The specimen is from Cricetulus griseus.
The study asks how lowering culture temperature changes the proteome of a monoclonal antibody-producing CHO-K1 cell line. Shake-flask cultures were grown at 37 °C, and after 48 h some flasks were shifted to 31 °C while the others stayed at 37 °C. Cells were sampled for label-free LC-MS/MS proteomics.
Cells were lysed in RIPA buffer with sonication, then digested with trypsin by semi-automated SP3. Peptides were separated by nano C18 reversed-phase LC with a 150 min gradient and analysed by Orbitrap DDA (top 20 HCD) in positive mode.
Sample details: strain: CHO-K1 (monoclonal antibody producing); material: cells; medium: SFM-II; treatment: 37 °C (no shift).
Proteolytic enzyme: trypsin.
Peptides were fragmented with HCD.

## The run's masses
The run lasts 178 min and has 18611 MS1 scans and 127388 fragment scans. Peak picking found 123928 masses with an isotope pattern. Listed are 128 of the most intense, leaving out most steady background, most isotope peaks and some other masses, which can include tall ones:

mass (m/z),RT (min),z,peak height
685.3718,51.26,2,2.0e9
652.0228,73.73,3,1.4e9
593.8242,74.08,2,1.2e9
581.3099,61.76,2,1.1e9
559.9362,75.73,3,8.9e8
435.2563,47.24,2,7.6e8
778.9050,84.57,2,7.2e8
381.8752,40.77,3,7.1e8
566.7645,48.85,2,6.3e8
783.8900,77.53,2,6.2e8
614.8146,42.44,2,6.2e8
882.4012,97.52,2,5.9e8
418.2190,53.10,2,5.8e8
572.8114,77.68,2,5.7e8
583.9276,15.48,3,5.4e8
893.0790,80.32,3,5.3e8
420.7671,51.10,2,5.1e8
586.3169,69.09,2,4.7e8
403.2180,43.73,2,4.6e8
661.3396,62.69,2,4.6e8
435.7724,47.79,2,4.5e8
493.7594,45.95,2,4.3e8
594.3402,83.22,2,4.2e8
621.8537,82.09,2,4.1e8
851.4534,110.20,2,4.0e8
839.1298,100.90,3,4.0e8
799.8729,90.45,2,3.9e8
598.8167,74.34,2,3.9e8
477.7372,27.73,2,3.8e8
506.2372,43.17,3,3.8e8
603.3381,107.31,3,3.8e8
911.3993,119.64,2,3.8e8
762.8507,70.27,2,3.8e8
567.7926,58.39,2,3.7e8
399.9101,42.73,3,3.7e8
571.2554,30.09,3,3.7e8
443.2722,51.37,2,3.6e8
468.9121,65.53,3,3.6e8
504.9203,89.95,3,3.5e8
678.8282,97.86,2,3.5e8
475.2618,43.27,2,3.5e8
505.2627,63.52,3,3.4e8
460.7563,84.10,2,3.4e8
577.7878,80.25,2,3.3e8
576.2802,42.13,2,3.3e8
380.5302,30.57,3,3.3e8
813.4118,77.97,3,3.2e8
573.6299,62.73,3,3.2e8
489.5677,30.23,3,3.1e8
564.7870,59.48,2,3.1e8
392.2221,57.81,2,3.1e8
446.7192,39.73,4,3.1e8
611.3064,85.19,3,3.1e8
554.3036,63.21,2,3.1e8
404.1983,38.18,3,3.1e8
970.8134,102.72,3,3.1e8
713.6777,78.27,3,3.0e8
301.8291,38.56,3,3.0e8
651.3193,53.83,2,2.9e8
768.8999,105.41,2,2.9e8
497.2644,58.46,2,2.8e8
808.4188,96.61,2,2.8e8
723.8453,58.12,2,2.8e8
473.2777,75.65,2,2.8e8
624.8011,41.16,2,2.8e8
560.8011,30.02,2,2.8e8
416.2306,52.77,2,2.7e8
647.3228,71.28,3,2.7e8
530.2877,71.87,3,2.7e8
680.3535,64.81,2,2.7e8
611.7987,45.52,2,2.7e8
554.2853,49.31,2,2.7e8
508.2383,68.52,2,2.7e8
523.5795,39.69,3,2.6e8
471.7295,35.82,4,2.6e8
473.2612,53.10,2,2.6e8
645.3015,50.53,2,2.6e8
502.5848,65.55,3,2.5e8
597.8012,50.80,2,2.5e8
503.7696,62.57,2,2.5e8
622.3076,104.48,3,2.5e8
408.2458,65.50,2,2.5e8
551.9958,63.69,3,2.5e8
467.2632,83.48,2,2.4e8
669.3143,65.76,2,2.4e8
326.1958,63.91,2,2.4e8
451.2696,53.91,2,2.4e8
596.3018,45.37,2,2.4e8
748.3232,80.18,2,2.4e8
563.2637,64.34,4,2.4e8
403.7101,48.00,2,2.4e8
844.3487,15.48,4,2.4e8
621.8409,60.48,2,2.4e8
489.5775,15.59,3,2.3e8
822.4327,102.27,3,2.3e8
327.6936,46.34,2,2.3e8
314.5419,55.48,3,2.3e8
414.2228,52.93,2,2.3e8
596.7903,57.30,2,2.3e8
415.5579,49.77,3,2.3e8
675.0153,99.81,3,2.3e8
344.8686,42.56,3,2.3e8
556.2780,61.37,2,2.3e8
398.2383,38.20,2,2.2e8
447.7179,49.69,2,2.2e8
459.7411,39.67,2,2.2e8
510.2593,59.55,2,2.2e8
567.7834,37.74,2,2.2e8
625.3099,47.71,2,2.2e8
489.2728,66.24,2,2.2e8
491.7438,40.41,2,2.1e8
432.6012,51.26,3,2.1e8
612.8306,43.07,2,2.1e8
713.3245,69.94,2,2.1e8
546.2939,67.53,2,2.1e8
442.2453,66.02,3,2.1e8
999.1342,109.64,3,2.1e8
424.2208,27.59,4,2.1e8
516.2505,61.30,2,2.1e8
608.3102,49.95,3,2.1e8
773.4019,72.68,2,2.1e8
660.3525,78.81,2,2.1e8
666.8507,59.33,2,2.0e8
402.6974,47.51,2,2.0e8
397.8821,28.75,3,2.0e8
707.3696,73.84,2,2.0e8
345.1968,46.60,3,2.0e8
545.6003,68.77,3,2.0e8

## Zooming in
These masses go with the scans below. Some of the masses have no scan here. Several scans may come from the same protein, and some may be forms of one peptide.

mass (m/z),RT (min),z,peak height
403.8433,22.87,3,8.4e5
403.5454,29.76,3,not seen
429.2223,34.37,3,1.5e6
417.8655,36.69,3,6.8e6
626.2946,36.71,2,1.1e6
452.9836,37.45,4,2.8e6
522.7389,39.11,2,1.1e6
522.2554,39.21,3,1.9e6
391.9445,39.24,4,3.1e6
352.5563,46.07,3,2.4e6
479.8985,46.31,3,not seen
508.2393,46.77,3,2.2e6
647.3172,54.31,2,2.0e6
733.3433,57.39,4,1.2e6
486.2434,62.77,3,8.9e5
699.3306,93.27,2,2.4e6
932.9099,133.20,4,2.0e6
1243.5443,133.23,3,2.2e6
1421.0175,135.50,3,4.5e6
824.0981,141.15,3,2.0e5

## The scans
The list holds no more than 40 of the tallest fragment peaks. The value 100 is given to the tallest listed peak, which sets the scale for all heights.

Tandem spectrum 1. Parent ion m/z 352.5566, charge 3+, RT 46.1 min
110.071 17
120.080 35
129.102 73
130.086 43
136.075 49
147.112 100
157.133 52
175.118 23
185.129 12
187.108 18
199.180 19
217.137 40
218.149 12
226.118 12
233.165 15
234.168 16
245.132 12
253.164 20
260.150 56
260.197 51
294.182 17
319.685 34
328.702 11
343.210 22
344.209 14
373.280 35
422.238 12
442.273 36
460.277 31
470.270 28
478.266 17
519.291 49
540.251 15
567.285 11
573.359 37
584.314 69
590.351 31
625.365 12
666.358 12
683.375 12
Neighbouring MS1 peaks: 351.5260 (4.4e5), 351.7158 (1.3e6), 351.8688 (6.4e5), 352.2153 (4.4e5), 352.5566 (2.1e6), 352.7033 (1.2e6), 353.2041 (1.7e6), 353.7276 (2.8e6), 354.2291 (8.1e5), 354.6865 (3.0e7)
Candidate peptides:
* LRAENVLLK (99%)
Peak assignments: {"129.102": "y1-H2O+", "130.086": "y1-NH3+", "147.112": "y1+", "253.164": "b2-NH3+", "260.197": "y2+", "373.280": "y3+", "442.273": "a4+", "470.270": "b4+", "567.285": "b5-NH3+", "584.314": "b5+", "666.358": "b6-NH3+", "683.375": "b6+"}

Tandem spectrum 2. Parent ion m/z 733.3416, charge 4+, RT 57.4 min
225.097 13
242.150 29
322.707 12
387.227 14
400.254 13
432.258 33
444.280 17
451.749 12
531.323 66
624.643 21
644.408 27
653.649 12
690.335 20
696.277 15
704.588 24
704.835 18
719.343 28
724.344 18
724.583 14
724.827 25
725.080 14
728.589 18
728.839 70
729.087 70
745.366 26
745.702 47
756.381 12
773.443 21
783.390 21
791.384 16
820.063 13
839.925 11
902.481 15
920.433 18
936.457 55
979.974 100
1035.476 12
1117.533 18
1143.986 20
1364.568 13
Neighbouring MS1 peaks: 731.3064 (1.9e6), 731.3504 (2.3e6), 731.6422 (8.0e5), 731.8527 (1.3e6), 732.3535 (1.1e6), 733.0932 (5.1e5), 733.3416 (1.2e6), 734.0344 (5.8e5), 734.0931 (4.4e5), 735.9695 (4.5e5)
Candidate peptides:
* DGGNQSHPDSQQLKNEYEEEIVKER at M+1 (80%)
* DGGN(+0.98)QSHPDSQQLKNEYEEEIVKER (5%)
Peak assignments (top candidate): {"225.097": "internal-SH", "242.150": "internal-QL", "322.707": "y5++", "387.227": "y6++", "432.258": "y3+", "451.749": "y7++", "531.323": "y4+", "644.408": "y5+", "696.277": "b7+", "719.343": "y11++", "728.589": "p-H2O++++", "728.839": "p-NH3++++", "729.087": "p-NH3++++ M+1", "745.366": "y18+++", "745.702": "y18+++ M+1", "773.443": "y6+", "783.390": "y12++", "820.063": "y20+++", "839.925": "y13++", "902.481": "y7+", "1117.533": "y18++", "1364.568": "b13+"}

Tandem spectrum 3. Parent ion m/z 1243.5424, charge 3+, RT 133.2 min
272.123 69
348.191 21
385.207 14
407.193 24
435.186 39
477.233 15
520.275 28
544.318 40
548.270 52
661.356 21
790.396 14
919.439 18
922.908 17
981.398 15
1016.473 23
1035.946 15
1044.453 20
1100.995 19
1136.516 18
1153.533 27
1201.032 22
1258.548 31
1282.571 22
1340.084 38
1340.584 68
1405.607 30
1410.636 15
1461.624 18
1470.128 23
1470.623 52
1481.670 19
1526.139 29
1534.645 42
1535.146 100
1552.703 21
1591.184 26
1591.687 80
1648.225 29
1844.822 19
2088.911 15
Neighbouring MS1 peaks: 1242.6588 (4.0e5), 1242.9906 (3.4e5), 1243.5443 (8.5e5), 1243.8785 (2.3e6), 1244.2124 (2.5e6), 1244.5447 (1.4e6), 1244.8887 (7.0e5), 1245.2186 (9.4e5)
Candidate peptides:
* AEAYLIEEMYDEAIQDYEAAQEHNENDQQIR (99%)
Peak assignments: {"272.123": "b3+", "348.191": "internal-AYL", "407.193": "a4+", "435.186": "b4+", "477.233": "internal-EAYL", "520.275": "a5+", "544.318": "y4+", "548.270": "b5+", "661.356": "b6+", "790.396": "b7+", "919.439": "b8+", "922.908": "y15++", "1016.473": "y8+", "1035.946": "y17-NH3++", "1044.453": "y17++", "1100.995": "y18++", "1136.516": "y19++", "1153.533": "y9+", "1201.032": "y20++", "1258.548": "y21++", "1282.571": "y10+", "1340.084": "y22++", "1340.584": "y22++ M+1", "1405.607": "y23++", "1410.636": "y11+", "1470.128": "y24++", "1470.623": "y24++ M+1", "1481.670": "y12+", "1526.139": "y25-NH3++", "1534.645": "y25++", "1535.146": "y25++ M+1", "1552.703": "y13+", "1591.184": "y26++", "1591.687": "y26++ M+1", "1844.822": "y15+"}

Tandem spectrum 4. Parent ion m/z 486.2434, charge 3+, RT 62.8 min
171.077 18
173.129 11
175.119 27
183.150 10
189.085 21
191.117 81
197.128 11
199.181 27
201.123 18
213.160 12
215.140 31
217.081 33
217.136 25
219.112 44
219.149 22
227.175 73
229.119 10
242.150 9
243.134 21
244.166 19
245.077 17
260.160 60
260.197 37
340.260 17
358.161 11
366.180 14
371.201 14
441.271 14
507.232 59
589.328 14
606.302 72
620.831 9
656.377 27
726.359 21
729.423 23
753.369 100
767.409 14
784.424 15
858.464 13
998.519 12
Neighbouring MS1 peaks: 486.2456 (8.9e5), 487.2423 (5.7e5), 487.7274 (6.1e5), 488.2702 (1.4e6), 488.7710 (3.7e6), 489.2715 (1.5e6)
Candidate peptides:
* TDLEDVQTALHSK (90%)
Peak assignments: {"189.085": "a2+", "217.081": "b2+", "371.201": "y3+", "620.831": "y11++", "656.377": "y6+", "767.409": "y7-NH3+", "784.424": "y7+", "998.519": "y9+"}

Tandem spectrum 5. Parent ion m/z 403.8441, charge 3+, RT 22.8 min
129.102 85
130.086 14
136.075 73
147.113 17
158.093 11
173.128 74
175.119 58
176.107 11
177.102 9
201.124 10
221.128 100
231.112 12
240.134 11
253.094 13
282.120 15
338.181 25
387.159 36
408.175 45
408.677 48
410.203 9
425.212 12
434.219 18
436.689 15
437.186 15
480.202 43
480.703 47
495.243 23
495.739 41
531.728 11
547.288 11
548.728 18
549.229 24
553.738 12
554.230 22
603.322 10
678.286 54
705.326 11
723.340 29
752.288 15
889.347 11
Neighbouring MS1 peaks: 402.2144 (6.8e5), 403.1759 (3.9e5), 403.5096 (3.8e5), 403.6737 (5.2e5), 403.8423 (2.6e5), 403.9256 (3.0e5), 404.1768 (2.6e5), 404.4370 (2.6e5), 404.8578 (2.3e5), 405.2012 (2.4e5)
Candidate peptides:
* YGEHPSGGSYR (65%)
Peak assignments: {"136.075": "immonium Y", "158.093": "y1-NH3+", "175.119": "y1+", "338.181": "y2+", "425.212": "y3+", "549.229": "internal-PSGGSY", "705.326": "y7-H2O+", "723.340": "y7+"}

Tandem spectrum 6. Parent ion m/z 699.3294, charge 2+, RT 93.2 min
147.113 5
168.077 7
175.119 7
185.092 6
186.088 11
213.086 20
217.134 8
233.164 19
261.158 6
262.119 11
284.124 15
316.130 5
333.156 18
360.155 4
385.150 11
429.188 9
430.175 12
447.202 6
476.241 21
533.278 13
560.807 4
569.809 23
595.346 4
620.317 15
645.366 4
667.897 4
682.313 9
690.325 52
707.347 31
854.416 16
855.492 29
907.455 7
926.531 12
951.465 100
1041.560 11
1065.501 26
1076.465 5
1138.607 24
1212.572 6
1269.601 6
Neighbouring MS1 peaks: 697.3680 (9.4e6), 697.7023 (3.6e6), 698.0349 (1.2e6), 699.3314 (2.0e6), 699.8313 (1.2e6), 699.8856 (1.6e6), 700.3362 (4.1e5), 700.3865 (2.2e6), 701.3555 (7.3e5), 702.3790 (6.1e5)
Candidate peptides:
* QGFNPFSSGGPFR (99%)
Peak assignments: {"168.077": "b2-H2O+", "175.119": "y1+", "186.088": "b2+", "262.119": "internal-FN", "316.130": "b3-NH3+", "333.156": "b3+", "429.188": "b4-H2O+", "430.175": "b4-NH3+", "447.202": "b4+", "476.241": "y9++", "533.278": "y5+", "620.317": "y6+", "690.325": "p-H2O++", "707.347": "y7+", "854.416": "y8+", "951.465": "y9+", "1065.501": "y10+", "1076.465": "b11+", "1212.572": "y11+", "1269.601": "y12+"}

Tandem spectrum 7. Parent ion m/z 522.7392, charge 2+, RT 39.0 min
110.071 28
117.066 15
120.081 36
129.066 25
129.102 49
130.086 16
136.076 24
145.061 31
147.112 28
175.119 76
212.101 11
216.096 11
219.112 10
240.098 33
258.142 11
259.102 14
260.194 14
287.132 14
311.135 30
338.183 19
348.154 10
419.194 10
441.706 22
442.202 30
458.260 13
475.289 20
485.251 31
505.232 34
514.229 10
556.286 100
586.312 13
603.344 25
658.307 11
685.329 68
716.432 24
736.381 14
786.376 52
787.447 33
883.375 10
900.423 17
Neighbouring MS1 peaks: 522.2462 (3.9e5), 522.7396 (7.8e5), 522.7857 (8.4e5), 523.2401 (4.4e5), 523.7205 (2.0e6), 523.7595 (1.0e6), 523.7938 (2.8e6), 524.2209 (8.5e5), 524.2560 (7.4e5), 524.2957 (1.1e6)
Candidate peptides:
* SGNTEAFYR (99%)
Peak assignments: {"117.066": "a2+", "120.081": "immonium F", "136.076": "immonium Y", "145.061": "b2+", "175.119": "y1+", "216.096": "internal-NT", "219.112": "internal-AF", "259.102": "b3+", "338.183": "y2+", "348.154": "internal-EAF", "441.706": "y7-H2O++", "442.202": "y7-NH3++", "485.251": "y3+", "514.229": "p-NH3++", "556.286": "y4+", "685.329": "y5+", "786.376": "y6+", "900.423": "y7+"}

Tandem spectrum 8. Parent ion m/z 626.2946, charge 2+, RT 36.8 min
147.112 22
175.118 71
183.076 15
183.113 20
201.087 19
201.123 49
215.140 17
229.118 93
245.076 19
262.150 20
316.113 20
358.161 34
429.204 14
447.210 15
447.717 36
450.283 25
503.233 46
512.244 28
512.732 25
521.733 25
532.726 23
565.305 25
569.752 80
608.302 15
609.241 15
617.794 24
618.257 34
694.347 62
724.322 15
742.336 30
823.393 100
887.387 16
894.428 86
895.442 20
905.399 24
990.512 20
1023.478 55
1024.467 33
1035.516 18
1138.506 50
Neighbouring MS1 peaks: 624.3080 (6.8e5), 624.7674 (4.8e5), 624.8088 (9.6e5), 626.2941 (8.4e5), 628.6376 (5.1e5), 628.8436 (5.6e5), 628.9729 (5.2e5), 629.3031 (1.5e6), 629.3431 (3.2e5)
Candidate peptides:
* LDEAEEDFKR (99%)
Peak assignments: {"175.118": "y1+", "183.076": "internal-EA-H2O", "201.087": "internal-EA", "201.123": "a2+", "229.118": "b2+", "245.076": "internal-DE", "316.113": "internal-DEA", "358.161": "b3+", "429.204": "b4+", "447.717": "y7++", "450.283": "y3+", "503.233": "y8-H2O++", "512.244": "y8++", "565.305": "y4+", "569.752": "y9++", "617.794": "p-NH3++", "694.347": "y5+", "823.393": "y6+", "894.428": "y7+", "1023.478": "y8+", "1138.506": "y9+"}

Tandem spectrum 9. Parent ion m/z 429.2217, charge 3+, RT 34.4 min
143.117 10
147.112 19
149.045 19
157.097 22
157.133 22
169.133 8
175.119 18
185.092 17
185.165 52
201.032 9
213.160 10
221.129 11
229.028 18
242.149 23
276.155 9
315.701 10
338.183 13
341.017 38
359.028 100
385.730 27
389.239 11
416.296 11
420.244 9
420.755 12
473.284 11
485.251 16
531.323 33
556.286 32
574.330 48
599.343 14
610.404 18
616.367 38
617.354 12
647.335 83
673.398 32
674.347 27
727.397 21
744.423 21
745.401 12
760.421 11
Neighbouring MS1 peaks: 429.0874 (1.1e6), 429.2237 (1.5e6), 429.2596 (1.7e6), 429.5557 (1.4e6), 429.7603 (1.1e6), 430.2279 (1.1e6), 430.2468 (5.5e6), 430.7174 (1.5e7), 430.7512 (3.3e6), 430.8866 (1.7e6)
Relative to scan 7, this peptide measures about 241.18 Da heavier. The peaks in common include scan 7's y1+, y2+, y3+ and y4+.
Candidate peptides:
* LKSGNTEAFYR (80%)
Peak assignments: {"175.119": "y1+", "338.183": "y2+", "485.251": "y3+", "556.286": "y4+"}

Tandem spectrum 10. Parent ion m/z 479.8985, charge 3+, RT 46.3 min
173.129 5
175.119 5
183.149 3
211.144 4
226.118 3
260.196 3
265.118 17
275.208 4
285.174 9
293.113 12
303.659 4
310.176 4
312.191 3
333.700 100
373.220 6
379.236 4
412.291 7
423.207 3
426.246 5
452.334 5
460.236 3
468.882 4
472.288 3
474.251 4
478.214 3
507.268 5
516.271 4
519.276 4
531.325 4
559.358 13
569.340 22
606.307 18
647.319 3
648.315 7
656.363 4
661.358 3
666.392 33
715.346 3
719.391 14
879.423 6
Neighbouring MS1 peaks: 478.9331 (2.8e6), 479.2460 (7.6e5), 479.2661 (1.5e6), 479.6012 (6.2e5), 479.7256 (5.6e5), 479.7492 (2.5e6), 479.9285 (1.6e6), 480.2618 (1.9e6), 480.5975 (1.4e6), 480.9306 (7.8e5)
Candidate peptides:
* NEYEEEIVKER (90%)
Peak assignments: {"175.119": "y1+", "507.268": "y8-H2O++", "516.271": "y8++", "531.325": "y4+"}
Probable second peptide in the scan: KAVLFC(+57.02)LSEDKK (3+, m/z 479.93): y2+ 275.208, b4+ 412.291, y4+ 519.276, b5+ 559.358, y5+ 606.307, b6+ 719.391, y7+ 879.423

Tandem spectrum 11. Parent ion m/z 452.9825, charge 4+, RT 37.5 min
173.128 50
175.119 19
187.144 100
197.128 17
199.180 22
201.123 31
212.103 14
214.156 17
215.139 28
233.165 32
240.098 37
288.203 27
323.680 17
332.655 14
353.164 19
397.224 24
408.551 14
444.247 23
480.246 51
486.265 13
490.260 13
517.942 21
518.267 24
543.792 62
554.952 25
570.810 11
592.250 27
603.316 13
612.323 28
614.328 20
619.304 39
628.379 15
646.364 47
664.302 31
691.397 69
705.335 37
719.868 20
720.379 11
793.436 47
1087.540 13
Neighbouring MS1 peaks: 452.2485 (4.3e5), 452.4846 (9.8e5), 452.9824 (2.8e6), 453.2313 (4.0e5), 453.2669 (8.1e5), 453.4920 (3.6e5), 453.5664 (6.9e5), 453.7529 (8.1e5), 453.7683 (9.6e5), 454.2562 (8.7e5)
Candidate peptides:
* EQLSQHPEIKEEVSR (99%)
Peak assignments: {"175.119": "y1+", "240.098": "b2-H2O+", "408.551": "y10+++", "480.246": "y12+++", "486.265": "y8-H2O++", "490.260": "y4+", "517.942": "y13+++", "543.792": "y9++", "603.316": "y10-H2O++", "612.323": "y10++", "619.304": "y5+", "705.335": "b6-H2O+", "719.868": "y12++"}

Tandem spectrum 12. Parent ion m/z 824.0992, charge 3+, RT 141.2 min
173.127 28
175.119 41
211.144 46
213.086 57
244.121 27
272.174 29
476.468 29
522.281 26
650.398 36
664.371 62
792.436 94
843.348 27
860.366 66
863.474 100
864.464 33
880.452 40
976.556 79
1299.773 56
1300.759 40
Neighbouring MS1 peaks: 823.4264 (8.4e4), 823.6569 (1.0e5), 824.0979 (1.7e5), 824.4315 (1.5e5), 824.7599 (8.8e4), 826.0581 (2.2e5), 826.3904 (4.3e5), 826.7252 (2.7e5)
Candidate peptides:
* SSDNDIDIPDVPLLLAQTFIQR (90%)
Peak assignments: {"175.119": "y1+", "211.144": "internal-IP", "213.086": "internal-PD", "650.398": "y11++", "664.371": "y5+", "792.436": "y6+", "843.348": "b8-NH3+", "860.366": "b8+", "863.474": "y7+", "976.556": "y8+", "1299.773": "y11+"}

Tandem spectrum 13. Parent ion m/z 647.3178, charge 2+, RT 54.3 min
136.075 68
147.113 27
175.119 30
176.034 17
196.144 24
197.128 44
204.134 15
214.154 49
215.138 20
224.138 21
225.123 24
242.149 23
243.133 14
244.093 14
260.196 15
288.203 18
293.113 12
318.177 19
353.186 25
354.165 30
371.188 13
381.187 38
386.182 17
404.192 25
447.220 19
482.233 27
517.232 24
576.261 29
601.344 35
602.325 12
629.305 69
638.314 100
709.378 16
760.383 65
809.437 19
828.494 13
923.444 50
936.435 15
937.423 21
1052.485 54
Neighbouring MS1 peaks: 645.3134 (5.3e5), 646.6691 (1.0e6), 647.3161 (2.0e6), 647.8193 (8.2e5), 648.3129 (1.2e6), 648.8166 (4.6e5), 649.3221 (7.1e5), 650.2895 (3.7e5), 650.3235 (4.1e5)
Candidate peptides:
* QLEYLAEENGK (99%)
Peak assignments: {"136.075": "immonium Y", "147.113": "y1+", "204.134": "y2+", "214.154": "a2+", "215.138": "internal-LE-CO", "224.138": "b2-H2O+", "225.123": "b2-NH3+", "242.149": "b2+", "243.133": "internal-LE", "244.093": "internal-EN", "293.113": "internal-EY", "318.177": "y3+", "354.165": "b3-NH3+", "371.188": "b3+", "447.220": "y4+", "517.232": "b4-NH3+", "576.261": "y5+", "638.314": "p-H2O++", "760.383": "y7+", "923.444": "y8+", "1052.485": "y9+"}

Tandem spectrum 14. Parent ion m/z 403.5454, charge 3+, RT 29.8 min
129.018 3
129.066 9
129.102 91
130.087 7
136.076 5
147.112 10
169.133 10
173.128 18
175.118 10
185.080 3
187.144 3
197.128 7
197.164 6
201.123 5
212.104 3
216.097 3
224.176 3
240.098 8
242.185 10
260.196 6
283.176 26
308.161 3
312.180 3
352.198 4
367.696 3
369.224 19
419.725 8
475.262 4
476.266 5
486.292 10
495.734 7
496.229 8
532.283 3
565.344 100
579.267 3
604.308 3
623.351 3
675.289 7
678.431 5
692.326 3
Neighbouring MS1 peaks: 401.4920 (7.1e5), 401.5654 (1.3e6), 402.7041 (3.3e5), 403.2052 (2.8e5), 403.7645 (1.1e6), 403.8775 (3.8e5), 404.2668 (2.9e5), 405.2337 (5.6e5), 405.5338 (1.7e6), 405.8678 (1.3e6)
Candidate peptides:
* EQLSQHPEIK (90%)
Peak assignments: {"129.102": "y1-H2O+", "130.087": "y1-NH3+", "147.112": "y1+", "240.098": "b2-H2O+", "242.185": "y2-H2O+", "260.196": "y2+", "312.180": "y5++", "367.696": "y6-NH3++", "419.725": "y7++", "476.266": "y8++", "486.292": "y4+", "623.351": "y5+"}

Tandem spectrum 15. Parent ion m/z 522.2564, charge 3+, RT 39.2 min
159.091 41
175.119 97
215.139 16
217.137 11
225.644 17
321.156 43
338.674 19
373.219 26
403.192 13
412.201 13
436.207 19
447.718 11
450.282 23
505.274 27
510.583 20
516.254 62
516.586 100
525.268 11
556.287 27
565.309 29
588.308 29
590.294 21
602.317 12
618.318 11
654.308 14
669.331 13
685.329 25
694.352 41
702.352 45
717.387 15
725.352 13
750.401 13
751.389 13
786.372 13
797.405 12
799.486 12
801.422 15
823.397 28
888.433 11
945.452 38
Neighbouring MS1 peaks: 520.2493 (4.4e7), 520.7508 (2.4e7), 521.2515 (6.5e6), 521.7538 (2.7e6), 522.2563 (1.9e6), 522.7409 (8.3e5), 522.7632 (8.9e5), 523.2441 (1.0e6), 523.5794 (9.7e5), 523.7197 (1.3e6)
Against scan 8, the neutral mass is about 313.17 Da heavier. Shared peaks include scan 8's y1+, y3+, y4+, y5+, y6+ and y7++.
Candidate peptides:
* QGKLDEAEEDFKR (99%)
Peak assignments: {"175.119": "y1+", "225.644": "y3++", "338.674": "y5-H2O++", "403.192": "y6-H2O++", "412.201": "y6++", "436.207": "b8++", "447.718": "y7++", "450.282": "y3+", "516.254": "p-H2O+++", "516.586": "p-NH3+++", "525.268": "b5-NH3+", "565.309": "y4+", "654.308": "b6-NH3+", "694.352": "y5+", "725.352": "b7-NH3+", "823.397": "y6+"}

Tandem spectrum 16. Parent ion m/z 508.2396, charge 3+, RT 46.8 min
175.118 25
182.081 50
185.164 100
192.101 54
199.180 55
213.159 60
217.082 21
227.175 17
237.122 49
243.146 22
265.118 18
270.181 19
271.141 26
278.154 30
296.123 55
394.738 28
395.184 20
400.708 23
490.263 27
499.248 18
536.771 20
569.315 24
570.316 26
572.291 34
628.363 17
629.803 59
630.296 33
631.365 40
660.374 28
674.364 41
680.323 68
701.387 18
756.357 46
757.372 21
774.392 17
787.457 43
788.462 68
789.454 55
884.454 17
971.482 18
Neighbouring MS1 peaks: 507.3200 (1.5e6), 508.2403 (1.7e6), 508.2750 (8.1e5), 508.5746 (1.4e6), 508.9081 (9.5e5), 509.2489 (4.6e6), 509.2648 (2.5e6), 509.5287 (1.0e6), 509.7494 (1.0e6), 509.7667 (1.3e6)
Candidate peptides:
* YTDATSKYESVMK (99%)
Peak assignments: {"237.122": "a2+", "265.118": "b2+", "278.154": "y2+", "536.771": "y9++", "572.291": "y10++", "629.803": "y11++", "680.323": "y12++", "756.357": "y6+", "884.454": "y7+", "971.482": "y8+"}

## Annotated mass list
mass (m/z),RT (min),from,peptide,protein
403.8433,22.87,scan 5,YGEHPSGGSYR (uncertain),"a variant or close relative of Rbmx, if the peptide is right"
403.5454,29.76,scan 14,EQLSQHPEIK,Ndufaf4
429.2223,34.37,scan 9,LKSGNTEAFYR (uncertain),"Dnajc3, if the peptide is right"
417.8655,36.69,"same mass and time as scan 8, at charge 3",LDEAEEDFKR,Dnajc3
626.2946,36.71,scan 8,LDEAEEDFKR,Dnajc3
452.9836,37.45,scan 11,EQLSQHPEIKEEVSR,Ndufaf4
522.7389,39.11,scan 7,SGNTEAFYR,Dnajc3
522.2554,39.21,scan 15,QGKLDEAEEDFKR,Dnajc3
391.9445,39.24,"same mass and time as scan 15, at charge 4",QGKLDEAEEDFKR,Dnajc3
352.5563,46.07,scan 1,LRAENVLLK,Kif15
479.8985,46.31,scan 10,NEYEEEIVKER,Kif15
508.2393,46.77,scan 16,YTDATSKYESVMK,Dnajc3
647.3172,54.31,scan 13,QLEYLAEENGK,Kif15
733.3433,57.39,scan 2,DGGNQSHPDSQQLKNEYEEEIVKER at M+1 (uncertain),Kif15
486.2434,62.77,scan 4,TDLEDVQTALHSK,Kif15
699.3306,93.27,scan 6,QGFNPFSSGGPFR,Dnajc3
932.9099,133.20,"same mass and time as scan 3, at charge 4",AEAYLIEEMYDEAIQDYEAAQEHNENDQQIR,Dnajc3
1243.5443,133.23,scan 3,AEAYLIEEMYDEAIQDYEAAQEHNENDQQIR,Dnajc3
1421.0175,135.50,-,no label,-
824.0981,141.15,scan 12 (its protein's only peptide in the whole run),SSDNDIDIPDVPLLLAQTFIQR,DENN domain-containing protein 3 (A0A8C2LQE6) (rests on one peptide)

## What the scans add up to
- Scans 1, 2, 4, 10 and 13: 5 peptides of Kinesin-like protein KIF15 (Kif15, A0A8C2QL71). These scans cover residues 1230-1254, 1269-1281, 1333-1343 and 1374-1382 of its 1389 residues.
- Scans 3, 6, 7, 8, 15 and 16: 6 peptides of DnaJ homolog subfamily C member 3 (Dnajc3, A0A8C2MIN1). These scans cover residues 118-130, 219-227, 284-296, 347-377 and 486-498 of its 504 residues. Scan 9 may belong here too.
- Scans 11 and 14: 2 peptides of NADH dehydrogenase [ubiquinone] 1 alpha subcomplex assembly factor 4 (Ndufaf4, A0A3L7I490). These scans cover residues 42-56 of its 174 residues.